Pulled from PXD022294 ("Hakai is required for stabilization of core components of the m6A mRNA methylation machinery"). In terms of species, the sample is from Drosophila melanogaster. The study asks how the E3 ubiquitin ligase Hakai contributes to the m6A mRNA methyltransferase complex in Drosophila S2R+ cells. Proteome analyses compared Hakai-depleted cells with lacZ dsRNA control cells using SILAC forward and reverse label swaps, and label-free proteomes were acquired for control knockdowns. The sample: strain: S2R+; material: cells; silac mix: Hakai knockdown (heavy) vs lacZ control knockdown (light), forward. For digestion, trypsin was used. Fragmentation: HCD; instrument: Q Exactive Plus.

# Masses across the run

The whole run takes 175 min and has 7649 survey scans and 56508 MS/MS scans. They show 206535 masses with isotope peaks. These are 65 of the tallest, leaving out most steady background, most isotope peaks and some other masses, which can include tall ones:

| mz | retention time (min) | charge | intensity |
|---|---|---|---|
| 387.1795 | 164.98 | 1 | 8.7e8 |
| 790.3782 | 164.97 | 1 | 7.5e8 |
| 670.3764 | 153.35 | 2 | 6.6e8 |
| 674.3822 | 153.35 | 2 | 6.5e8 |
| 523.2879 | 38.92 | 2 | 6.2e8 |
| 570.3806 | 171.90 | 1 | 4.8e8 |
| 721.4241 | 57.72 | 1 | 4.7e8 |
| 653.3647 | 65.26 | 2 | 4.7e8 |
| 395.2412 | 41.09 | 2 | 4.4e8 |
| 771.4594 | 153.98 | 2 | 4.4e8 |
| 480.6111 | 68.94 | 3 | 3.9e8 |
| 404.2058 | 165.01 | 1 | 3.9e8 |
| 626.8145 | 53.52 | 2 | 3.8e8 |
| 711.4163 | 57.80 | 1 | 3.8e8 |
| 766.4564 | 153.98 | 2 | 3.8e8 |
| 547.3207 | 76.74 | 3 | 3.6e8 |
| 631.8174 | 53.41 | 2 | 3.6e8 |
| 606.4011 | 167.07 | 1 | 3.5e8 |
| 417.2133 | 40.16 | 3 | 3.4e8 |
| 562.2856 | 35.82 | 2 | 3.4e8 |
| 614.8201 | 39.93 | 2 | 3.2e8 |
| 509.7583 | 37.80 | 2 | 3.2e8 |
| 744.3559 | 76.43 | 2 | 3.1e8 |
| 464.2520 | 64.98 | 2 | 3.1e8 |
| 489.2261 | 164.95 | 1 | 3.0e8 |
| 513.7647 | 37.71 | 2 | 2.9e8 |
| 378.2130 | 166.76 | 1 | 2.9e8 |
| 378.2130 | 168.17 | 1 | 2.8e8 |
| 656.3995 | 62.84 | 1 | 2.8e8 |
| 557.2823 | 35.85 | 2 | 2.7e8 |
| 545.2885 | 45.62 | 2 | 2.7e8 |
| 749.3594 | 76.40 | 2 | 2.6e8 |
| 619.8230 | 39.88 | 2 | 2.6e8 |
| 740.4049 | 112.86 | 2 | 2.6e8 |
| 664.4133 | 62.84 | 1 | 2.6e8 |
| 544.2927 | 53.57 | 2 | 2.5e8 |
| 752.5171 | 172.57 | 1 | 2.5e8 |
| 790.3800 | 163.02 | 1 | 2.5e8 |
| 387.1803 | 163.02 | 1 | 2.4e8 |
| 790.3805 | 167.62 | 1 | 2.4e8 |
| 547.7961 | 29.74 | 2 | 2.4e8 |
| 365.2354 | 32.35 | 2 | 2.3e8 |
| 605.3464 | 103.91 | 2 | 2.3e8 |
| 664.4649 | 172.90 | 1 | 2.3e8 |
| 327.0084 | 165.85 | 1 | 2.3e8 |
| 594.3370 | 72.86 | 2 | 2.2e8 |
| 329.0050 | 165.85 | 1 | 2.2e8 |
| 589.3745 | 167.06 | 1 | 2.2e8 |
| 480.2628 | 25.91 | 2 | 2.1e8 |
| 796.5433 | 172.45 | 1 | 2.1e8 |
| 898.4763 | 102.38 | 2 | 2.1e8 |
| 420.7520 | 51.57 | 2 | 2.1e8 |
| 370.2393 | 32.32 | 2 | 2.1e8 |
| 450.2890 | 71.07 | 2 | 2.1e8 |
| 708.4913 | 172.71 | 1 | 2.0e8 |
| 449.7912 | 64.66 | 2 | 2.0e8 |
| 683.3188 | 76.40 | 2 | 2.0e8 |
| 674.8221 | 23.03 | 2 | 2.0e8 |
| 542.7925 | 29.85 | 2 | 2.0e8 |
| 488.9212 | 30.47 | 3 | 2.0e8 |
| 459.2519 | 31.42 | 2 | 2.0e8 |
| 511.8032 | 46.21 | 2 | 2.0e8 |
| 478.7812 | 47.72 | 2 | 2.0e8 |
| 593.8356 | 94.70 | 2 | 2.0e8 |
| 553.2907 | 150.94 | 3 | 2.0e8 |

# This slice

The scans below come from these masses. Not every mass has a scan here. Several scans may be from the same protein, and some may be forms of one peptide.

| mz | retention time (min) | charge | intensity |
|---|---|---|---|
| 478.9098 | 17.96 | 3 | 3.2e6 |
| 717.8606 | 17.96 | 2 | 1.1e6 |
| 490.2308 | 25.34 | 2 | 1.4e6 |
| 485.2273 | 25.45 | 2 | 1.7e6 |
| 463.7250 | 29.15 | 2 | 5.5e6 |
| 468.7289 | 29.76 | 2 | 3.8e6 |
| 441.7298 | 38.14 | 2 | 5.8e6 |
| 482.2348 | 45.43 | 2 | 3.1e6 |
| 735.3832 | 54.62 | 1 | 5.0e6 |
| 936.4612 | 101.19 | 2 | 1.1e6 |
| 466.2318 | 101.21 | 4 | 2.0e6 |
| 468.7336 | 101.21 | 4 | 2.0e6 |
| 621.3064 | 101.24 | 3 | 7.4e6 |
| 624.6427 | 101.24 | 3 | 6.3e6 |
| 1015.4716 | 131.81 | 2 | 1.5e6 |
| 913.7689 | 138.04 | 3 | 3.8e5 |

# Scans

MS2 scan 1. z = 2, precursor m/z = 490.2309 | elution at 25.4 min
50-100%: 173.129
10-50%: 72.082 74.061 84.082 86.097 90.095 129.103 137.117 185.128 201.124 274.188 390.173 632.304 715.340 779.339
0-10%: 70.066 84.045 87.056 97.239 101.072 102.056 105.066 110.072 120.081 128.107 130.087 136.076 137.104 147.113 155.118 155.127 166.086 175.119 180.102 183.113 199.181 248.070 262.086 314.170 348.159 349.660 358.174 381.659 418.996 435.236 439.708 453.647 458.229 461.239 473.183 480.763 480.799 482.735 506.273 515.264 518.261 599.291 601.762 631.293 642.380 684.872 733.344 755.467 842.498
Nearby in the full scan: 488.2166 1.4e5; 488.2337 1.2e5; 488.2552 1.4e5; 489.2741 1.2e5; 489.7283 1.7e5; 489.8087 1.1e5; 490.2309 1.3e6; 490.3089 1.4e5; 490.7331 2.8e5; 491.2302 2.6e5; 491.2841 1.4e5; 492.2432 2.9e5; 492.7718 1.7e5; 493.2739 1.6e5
Sequences that fit:
* TVM[Oxidation]NGFER[Label:13C(6)15N(4)], confident
Protein: choline-phosphate cytidylyltransferase (Pcyt1, Q7K4C7)
Ions assigned: {"a2": 173.129, "y6": 779.339, "b2": 201.124, "V immonium": 72.082, "y5": 632.304, "y6-CH4SO": 715.340, "y1": 185.128, "y6++": 390.173, "a1": 74.061, "y4": 518.261, "y7++": 439.708, "F immonium": 120.081, "E-H2O immonium": 84.045, "y6-NH3++": 381.659, "y6-CH4SO++": 358.174, "y2": 314.170, "b3": 348.159, "b2-H2O": 183.113, "prec-CH4SO++": 458.229, "E immonium": 102.056, "y3": 461.239, "internal M[Oxidation]N": 262.086, "N immonium": 87.056}

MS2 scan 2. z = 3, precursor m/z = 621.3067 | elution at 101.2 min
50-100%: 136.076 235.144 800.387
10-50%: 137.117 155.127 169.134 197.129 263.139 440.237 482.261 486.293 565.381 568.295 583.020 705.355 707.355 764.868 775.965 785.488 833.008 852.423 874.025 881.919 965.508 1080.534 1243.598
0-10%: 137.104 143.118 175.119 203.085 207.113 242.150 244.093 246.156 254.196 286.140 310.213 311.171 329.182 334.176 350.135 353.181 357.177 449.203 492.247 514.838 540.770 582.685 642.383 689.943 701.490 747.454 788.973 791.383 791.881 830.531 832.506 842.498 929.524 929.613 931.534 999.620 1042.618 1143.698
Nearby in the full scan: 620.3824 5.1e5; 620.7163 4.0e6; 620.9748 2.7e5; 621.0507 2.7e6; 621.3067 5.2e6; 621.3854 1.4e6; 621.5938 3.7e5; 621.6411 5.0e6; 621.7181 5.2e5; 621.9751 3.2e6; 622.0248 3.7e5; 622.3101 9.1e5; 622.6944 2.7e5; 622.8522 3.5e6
Sequences that fit:
* VYADGIYDLFHQGHAR, confident
Protein: choline-phosphate cytidylyltransferase (Pcyt1, Q7K4C7)
Ions assigned: {"a2": 235.144, "Y immonium": 136.076, "y14++": 800.387, "y12++": 707.355, "y13++": 764.868, "b2": 263.139, "y15++": 881.919, "y6": 705.355, "y7": 852.423, "y5": 568.295, "y10": 1243.598, "y4": 440.237, "y9": 1080.534, "y8": 965.508, "y1": 175.119, "y14-NH3++": 791.881, "y14-H2O++": 791.383, "y9++": 540.770, "internal DGI": 286.140, "internal ADG": 244.093, "b3": 334.176, "internal ADGI": 357.177, "internal YAD": 350.135, "y6++": 353.181, "b4": 449.203, "y2": 246.156}

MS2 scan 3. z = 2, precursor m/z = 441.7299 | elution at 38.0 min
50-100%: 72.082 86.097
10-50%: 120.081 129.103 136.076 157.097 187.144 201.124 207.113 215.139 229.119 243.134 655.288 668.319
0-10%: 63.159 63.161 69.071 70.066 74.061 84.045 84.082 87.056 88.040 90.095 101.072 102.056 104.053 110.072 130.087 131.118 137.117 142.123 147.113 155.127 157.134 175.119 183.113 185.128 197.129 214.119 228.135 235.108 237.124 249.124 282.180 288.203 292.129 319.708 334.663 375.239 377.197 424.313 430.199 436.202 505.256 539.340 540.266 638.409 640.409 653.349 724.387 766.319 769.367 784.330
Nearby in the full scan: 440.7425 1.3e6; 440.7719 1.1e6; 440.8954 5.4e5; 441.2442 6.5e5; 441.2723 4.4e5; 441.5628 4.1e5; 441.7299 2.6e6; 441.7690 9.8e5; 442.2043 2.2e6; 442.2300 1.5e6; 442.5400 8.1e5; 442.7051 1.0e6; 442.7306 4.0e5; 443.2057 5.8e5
Sequences that fit:
* ITYQMAR, probable
Protein: choline-phosphate cytidylyltransferase (Pcyt1, Q7K4C7)
Ions assigned: {"L/I immonium": 86.097, "b2": 215.139, "Y immonium": 136.076, "a2": 187.144, "y5": 668.319, "y1": 175.119, "y4": 505.256, "y6": 769.367, "y3": 377.197, "y5++": 334.663, "Q-NH3 immonium": 84.045, "T immonium": 74.061, "b2-H2O": 197.129, "Q immonium": 101.072, "M immonium": 104.053}

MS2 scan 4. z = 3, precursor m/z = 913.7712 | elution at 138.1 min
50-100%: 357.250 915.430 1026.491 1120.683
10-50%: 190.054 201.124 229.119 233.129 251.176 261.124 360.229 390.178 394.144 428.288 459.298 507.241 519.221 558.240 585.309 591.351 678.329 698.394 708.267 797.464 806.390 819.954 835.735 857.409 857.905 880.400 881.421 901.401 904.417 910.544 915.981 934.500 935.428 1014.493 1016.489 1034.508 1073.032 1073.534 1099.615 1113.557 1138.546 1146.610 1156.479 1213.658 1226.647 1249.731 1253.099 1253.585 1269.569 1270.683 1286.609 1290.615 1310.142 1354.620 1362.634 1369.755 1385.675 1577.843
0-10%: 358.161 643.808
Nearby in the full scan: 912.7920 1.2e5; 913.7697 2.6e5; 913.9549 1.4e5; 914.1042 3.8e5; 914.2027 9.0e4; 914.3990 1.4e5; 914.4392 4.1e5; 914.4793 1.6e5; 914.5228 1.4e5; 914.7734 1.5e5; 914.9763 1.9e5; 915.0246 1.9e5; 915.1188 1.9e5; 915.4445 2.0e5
Sequences that fit:
* IDFVAHDDIPYVTDGM[Oxidation]DDIYAPLK, probable
Protein: choline-phosphate cytidylyltransferase (Pcyt1, Q7K4C7)
Ions assigned: {"b9": 1026.491, "y3": 357.250, "y11": 1253.585, "y12": 1354.620, "b11": 1286.609, "y4": 428.288, "y10": 1138.546, "b2": 229.119, "a2": 201.124, "y15++ M+1": 857.905, "y5": 591.351, "b12": 1385.675, "y12-CH4SO": 1290.615, "y15++": 857.409, "b11++": 643.808}

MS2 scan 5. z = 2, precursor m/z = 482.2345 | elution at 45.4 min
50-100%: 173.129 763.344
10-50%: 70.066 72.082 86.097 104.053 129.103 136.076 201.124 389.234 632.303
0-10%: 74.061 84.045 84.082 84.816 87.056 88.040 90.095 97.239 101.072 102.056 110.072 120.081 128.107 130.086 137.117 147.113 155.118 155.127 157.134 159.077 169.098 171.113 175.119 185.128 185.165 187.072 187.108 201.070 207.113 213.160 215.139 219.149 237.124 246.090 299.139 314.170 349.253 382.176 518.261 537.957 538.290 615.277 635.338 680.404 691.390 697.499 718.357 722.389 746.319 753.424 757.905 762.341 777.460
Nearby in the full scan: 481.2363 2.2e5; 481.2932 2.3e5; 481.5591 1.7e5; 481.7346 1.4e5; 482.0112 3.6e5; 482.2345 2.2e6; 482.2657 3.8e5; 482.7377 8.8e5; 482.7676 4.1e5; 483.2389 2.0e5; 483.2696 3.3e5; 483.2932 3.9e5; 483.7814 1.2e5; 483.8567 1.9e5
Against scan 1, this peptide measures about 15.99 Da lighter. The peaks in common include scan 1's b2, y1, y2, y4 and y5. Moved by the same mass, divided by the ion's charge: that scan's y6 to 763.344, y6++ to 382.176.
Sequences that fit:
* TVMNGFER[Label:13C(6)15N(4)], confident
Protein: choline-phosphate cytidylyltransferase (Pcyt1, Q7K4C7)
Ions assigned: {"a2": 173.129, "y6": 763.344, "b2": 201.124, "V immonium": 72.082, "y5": 632.303, "M immonium": 104.053, "y1": 185.128, "a1": 74.061, "y4": 518.261, "F immonium": 120.081, "E-H2O immonium": 84.045, "E immonium": 102.056, "internal MN": 246.090, "y6-NH3": 746.319, "N immonium": 87.056, "y6++": 382.176, "y5-NH3": 615.277, "y2": 314.170}

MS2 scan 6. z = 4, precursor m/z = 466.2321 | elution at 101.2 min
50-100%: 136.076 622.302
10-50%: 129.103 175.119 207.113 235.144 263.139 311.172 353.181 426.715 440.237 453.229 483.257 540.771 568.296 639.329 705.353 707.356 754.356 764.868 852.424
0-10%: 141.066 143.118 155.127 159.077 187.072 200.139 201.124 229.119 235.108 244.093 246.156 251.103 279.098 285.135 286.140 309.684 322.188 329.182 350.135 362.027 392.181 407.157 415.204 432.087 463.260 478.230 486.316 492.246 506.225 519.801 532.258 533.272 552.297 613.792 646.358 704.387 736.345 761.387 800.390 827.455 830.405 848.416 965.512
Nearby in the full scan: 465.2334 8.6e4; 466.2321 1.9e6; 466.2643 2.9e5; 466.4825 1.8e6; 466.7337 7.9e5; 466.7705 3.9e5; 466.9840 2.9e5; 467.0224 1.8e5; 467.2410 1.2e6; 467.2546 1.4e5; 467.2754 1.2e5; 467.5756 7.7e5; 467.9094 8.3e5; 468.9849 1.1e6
Same neutral mass as scan 2, at another charge and at about the same time. The peaks in common include that scan's y6, y6++, y7, y8, y9++, y12++, y13++ and y14++.
Sequences that fit:
* VYADGIYDLFHQGHAR, confident
Protein: choline-phosphate cytidylyltransferase (Pcyt1, Q7K4C7)
Ions assigned: {"Y immonium": 136.076, "y10++": 622.302, "y9++": 540.771, "a2": 235.144, "y6++": 353.181, "y5": 568.296, "y12++": 707.356, "y6": 705.353, "y8++": 483.257, "y4": 440.237, "y7++": 426.715, "y13++": 764.868, "internal YA-CO": 207.113, "y1": 175.119, "b2": 263.139, "y7": 852.424, "internal DL-CO": 201.124, "internal ADG": 244.093, "internal YD": 279.098, "b5": 506.225, "internal AD": 187.072, "internal DGI": 286.140, "y14++": 800.390, "internal DL": 229.119, "a5": 478.230, "internal IYD": 392.181, "y2": 246.156, "internal YA": 235.108, "internal FH": 285.135, "internal AD-CO": 159.077, "internal YAD": 350.135, "internal YADG": 407.157, "y9-NH3++": 532.258, "y10+++": 415.204, "y10-NH3++": 613.792, "internal YD-CO": 251.103, "y8": 965.512}

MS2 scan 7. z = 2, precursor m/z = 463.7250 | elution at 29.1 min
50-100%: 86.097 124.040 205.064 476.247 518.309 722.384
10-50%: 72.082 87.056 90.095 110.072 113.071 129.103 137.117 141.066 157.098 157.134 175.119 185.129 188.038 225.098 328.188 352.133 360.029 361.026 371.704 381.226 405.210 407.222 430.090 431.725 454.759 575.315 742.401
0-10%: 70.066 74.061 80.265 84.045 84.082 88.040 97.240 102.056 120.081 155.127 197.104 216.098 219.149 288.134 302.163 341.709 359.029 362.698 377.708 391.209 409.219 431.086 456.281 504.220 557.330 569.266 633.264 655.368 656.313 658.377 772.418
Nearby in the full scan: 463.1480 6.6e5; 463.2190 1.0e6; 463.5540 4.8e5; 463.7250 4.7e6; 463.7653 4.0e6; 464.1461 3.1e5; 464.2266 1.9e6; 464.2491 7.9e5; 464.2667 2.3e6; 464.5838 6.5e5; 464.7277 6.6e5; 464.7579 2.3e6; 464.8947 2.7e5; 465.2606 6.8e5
Sequences that fit:
* GM[Oxidation]FVATER, confident
Protein: choline-phosphate cytidylyltransferase (Pcyt1, Q7K4C7)
Ions assigned: {"y6": 722.384, "b2": 205.064, "y4": 476.247, "V immonium": 72.082, "y5": 575.315, "prec-CH4SO++": 431.725, "b3": 352.133, "b2-CH4SO": 141.066, "y1": 175.119, "y3": 405.210, "F immonium": 120.081, "E immonium": 102.056, "T immonium": 74.061, "E-H2O immonium": 84.045, "b3-CH4SO": 288.134}

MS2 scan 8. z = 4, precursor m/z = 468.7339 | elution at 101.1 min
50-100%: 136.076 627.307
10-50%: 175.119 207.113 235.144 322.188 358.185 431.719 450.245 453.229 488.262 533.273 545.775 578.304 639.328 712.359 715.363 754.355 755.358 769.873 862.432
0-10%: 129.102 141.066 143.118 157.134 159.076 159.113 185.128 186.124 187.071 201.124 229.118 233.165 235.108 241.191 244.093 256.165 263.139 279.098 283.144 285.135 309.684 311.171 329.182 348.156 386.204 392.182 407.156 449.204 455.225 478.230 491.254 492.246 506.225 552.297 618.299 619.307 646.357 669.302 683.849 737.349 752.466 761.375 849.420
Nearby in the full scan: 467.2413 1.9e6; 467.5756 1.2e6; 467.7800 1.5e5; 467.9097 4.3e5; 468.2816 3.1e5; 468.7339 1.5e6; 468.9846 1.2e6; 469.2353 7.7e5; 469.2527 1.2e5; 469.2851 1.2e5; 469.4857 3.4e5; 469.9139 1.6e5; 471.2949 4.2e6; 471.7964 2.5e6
Against scan 6, the neutral mass is about 10.01 Da heavier. Shared peaks include scan 6's b2 and b5. Moved by the same mass: scan 6's y1 to 185.128, y2 to 256.165, y4 to 450.245, y5 to 578.304, y6 to 715.363.
Sequences that fit:
* VYADGIYDLFHQGHAR[Label:13C(6)15N(4)], confident
Protein: choline-phosphate cytidylyltransferase (Pcyt1, Q7K4C7)
Ions assigned: {"Y immonium": 136.076, "y10++": 627.307, "y9++": 545.775, "a2": 235.144, "y6": 715.363, "y5": 578.304, "y6++": 358.185, "y8++": 488.262, "y7++": 431.719, "y4": 450.245, "y13++": 769.873, "y12++": 712.359, "internal YA-CO": 207.113, "y7": 862.432, "b2": 263.139, "y1": 185.128, "internal ADG": 244.093, "internal YD": 279.098, "internal DL-CO": 201.124, "internal YA": 235.108, "internal AD": 187.071, "internal FH": 285.135, "internal IYD": 392.182, "b5": 506.225, "a5": 478.230, "y2": 256.165, "internal DL": 229.118, "b6": 619.307, "y11++": 683.849, "b4": 449.204, "y10-H2O++": 618.299, "internal AD-CO": 159.076, "internal YADG": 407.156}

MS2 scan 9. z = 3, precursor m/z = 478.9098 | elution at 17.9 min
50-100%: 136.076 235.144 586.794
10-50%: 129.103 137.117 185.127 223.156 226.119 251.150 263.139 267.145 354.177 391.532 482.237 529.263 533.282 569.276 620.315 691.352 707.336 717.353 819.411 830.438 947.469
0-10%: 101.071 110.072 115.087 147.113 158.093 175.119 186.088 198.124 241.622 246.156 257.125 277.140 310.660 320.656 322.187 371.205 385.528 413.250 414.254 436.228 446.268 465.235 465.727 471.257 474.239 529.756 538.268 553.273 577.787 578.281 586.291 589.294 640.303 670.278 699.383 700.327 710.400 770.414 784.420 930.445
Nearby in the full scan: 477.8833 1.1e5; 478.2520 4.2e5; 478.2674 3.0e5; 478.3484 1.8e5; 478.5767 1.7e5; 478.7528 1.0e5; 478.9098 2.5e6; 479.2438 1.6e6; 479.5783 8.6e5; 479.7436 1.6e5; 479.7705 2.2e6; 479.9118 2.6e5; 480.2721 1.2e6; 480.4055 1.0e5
Sequences that fit:
* YVPQQQASPNHR[Label:13C(6)15N(4)], confident
Protein: choline-phosphate cytidylyltransferase (Pcyt1, Q7K4C7)
Ions assigned: {"a2": 235.144, "y10++": 586.794, "Y immonium": 136.076, "y4": 533.282, "y10+++": 391.532, "internal PQ": 226.119, "y8": 947.469, "b2": 263.139, "y5": 620.315, "y6": 691.352, "y7": 819.411, "y4++": 267.145, "internal PQQQ": 482.237, "internal PQQ": 354.177, "y9-H2O++": 529.263, "y1": 185.127, "y10-NH3++": 578.281, "internal PQQQA": 553.273, "H immonium": 110.072, "y9-NH3++": 529.756, "y8-NH3++": 465.727, "internal PQ-CO": 198.124, "y8-H2O++": 465.235, "Q immonium": 101.071, "y9++": 538.268, "y10-H2O++": 577.787, "y3": 436.228, "y8-NH3": 930.445, "internal QQ": 257.125, "internal PQQQAS": 640.303, "y2": 322.187, "y5++": 310.660, "y8++": 474.239}

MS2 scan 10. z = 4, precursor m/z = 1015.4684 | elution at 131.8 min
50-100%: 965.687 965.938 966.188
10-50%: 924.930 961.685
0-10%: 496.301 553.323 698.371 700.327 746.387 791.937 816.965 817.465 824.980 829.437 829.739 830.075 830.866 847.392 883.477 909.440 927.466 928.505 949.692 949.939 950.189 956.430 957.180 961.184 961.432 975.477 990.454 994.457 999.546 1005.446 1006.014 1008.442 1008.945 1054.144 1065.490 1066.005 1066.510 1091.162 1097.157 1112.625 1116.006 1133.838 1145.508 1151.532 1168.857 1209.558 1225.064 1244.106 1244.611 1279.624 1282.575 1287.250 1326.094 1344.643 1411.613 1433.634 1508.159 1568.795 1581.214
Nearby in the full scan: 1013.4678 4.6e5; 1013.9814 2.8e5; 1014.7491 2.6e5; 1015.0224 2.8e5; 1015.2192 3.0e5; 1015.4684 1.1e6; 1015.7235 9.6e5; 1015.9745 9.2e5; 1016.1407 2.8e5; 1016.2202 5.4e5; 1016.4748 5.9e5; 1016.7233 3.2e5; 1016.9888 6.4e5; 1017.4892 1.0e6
Sequences that fit:
* VVPASTSQ[Deamidated]QFFSGASDFATIC[Nethylmaleimide]KPAPYSHDEEAM[Oxidation]LER, unlikely
* VVPASTSQQ[Deamidated]FFSGASDFATIC[Nethylmaleimide]KPAPYSHDEEAM[Oxidation]LER, unlikely
* VVPASTSQQFFSGASDFATIC[Nethylmaleimide]KPAPYSHDEEAM[Oxidation]LER selected as M+1, unlikely
The extra dalton could be deamidation or an isotope peak.
Protein: choline-phosphate cytidylyltransferase (Pcyt1, Q7K4C7)
Ions assigned (top candidate): {"y34++++ M+1": 966.188, "y34++++": 965.938, "y16++": 1008.945, "y18++": 1116.006, "y14++": 830.866, "y21++": 1282.575, "y27+++": 1054.144, "y25++": 1433.634, "y19++": 1151.532, "y17++": 1065.490, "y22++": 1326.094, "y8": 1008.442, "y30+++": 1168.857, "y20++": 1225.064, "y9": 1145.508}

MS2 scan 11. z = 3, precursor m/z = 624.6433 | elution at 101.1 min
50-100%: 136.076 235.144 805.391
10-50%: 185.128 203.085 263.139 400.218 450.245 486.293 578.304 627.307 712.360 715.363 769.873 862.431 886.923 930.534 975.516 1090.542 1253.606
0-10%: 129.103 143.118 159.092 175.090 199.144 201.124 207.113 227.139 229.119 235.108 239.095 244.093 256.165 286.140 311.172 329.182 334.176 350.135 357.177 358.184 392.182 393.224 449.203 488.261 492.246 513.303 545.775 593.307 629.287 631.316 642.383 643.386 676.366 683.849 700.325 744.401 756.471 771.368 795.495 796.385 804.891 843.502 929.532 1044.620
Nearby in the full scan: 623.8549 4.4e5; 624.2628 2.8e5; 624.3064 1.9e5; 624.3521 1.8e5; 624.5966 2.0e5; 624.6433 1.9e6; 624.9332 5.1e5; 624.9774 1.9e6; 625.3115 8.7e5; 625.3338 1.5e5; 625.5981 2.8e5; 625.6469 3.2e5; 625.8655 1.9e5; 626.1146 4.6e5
The same neutral mass as scan 8, in a different charge state and at about the same time. The peaks in common include scan 8's y6++, y7, y8++, y9++, y10++, y11++, y12++ and y13++.
Sequences that fit:
* VYADGIYDLFHQGHAR[Label:13C(6)15N(4)], confident
Protein: choline-phosphate cytidylyltransferase (Pcyt1, Q7K4C7)
Ions assigned: {"Y immonium": 136.076, "y14++": 805.391, "a2": 235.144, "b2": 263.139, "y13++": 769.873, "y12++": 712.360, "y10++": 627.307, "y6": 715.363, "y15++": 886.923, "y7": 862.431, "y5": 578.304, "y10": 1253.606, "y4": 450.245, "y1": 185.128, "y9": 1090.542, "y8": 975.516, "internal DL-CO": 201.124, "internal ADG": 244.093, "y14-H2O++": 796.385, "internal YA-CO": 207.113, "internal IYD": 392.182, "y9++": 545.775, "y8++": 488.261, "y11++": 683.849, "internal YA": 235.108, "y2": 256.165, "y6++": 358.184, "b3": 334.176, "y3": 393.224, "b4": 449.203, "internal DGI": 286.140, "internal ADGI": 357.177, "internal DL": 229.119, "internal YAD": 350.135}

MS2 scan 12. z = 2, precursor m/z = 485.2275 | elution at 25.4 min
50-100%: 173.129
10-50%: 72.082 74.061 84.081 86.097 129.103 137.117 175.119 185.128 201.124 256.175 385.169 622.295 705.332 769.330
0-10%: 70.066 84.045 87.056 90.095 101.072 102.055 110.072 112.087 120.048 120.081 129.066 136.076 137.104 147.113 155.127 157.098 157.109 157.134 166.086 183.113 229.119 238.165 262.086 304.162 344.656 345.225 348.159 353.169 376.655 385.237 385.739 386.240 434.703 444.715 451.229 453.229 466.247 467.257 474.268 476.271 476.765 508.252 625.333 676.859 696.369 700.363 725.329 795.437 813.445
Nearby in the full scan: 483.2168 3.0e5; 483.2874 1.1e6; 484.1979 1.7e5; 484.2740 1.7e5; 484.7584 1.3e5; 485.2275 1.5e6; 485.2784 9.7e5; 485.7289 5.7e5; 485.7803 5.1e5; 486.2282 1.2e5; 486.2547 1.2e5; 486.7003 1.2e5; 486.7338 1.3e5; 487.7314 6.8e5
Against scan 1, this peptide measures about 10.01 Da lighter. Shared peaks include scan 1's b2 and b3. Moved by the same mass: that scan's y1 to 175.119, y2 to 304.162, y3 to 451.229, y4 to 508.252, y5 to 622.295.
Sequences that fit:
* TVM[Oxidation]NGFER, confident
Protein: choline-phosphate cytidylyltransferase (Pcyt1, Q7K4C7)
Ions assigned: {"a2": 173.129, "y6": 769.330, "b2": 201.124, "V immonium": 72.082, "y5": 622.295, "y6-CH4SO": 705.332, "y1": 175.119, "y6++": 385.169, "a1": 74.061, "y4": 508.252, "E-H2O immonium": 84.045, "y6-NH3++": 376.655, "prec-CH4SO++": 453.229, "y7++": 434.703, "y6-CH4SO++": 353.169, "b3": 348.159, "y1-H2O": 157.109, "b2-H2O": 183.113, "N immonium": 87.056, "E immonium": 102.055, "F immonium": 120.081, "internal M[Oxidation]N": 262.086, "R-NH3 immonium": 112.087, "y2": 304.162, "y3": 451.229}

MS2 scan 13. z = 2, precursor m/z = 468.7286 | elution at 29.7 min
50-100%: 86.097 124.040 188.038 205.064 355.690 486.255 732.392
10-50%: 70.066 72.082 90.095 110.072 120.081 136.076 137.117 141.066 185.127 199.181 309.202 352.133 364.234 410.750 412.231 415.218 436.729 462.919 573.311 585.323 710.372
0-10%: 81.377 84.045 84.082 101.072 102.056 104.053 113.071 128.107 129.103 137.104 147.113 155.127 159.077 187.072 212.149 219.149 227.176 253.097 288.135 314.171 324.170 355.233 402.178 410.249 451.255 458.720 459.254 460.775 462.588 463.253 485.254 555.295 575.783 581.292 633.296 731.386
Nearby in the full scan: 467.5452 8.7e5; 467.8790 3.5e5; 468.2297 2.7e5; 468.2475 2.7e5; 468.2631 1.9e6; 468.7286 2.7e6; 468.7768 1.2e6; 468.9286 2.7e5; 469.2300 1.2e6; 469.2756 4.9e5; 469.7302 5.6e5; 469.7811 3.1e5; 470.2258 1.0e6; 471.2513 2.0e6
Relative to scan 7, this peptide measures about 10.01 Da heavier. Shared peaks include scan 7's b2 and b3. Moved by the same mass: that scan's y1 to 185.127, y3 to 415.218, y4 to 486.255, y5 to 585.323, y6 to 732.392.
Sequences that fit:
* GM[Oxidation]FVATER[Label:13C(6)15N(4)], confident
Protein: choline-phosphate cytidylyltransferase (Pcyt1, Q7K4C7)
Ions assigned: {"y6": 732.392, "b2": 205.064, "y4": 486.255, "y5": 585.323, "b2-CH4SO": 141.066, "b3": 352.133, "y1": 185.127, "prec-CH4SO++": 436.729, "y3": 415.218, "F immonium": 120.081, "V immonium": 72.082, "E-H2O immonium": 84.045, "E immonium": 102.056, "b3-CH4SO": 288.135, "M immonium": 104.053, "y2": 314.171}

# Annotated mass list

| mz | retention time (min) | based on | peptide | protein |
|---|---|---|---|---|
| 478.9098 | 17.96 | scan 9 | YVPQQQASPNHR[Label:13C(6)15N(4)] | Pcyt1 |
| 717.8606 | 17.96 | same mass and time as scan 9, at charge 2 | YVPQQQASPNHR[Label:13C(6)15N(4)] | Pcyt1 |
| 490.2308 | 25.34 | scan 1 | TVM[Oxidation]NGFER[Label:13C(6)15N(4)] | Pcyt1 |
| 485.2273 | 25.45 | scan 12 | TVM[Oxidation]NGFER | Pcyt1 |
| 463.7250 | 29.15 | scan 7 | GM[Oxidation]FVATER | Pcyt1 |
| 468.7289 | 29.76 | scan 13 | GM[Oxidation]FVATER[Label:13C(6)15N(4)] | Pcyt1 |
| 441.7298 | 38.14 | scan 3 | ITYQMAR | Pcyt1 |
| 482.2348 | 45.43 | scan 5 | TVMNGFER[Label:13C(6)15N(4)] | Pcyt1 |
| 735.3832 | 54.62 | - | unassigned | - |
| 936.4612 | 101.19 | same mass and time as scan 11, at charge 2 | VYADGIYDLFHQGHAR[Label:13C(6)15N(4)] | Pcyt1 |
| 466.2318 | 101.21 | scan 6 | VYADGIYDLFHQGHAR | Pcyt1 |
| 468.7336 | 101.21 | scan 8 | VYADGIYDLFHQGHAR[Label:13C(6)15N(4)] | Pcyt1 |
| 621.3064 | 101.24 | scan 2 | VYADGIYDLFHQGHAR | Pcyt1 |
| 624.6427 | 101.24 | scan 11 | VYADGIYDLFHQGHAR[Label:13C(6)15N(4)] | Pcyt1 |
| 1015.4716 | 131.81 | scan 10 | VVPASTSQ[Deamidated]QFFSGASDFATIC[Nethylmaleimide]KPAPYSHDEEAM[Oxidation]LER (uncertain) | Pcyt1 |
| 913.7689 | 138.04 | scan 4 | IDFVAHDDIPYVTDGM[Oxidation]DDIYAPLK | Pcyt1 |

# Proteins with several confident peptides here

- Scans 1, 2, 3, 4, 5, 6, 7, 8, 9, 10, 11, 12 and 13: 7 peptides of choline-phosphate cytidylyltransferase (Pcyt1, Q7K4C7). These scans cover residues 136-183, 192-198, 208-223, 254-261, 292-315 and 318-325 of its 526 residues.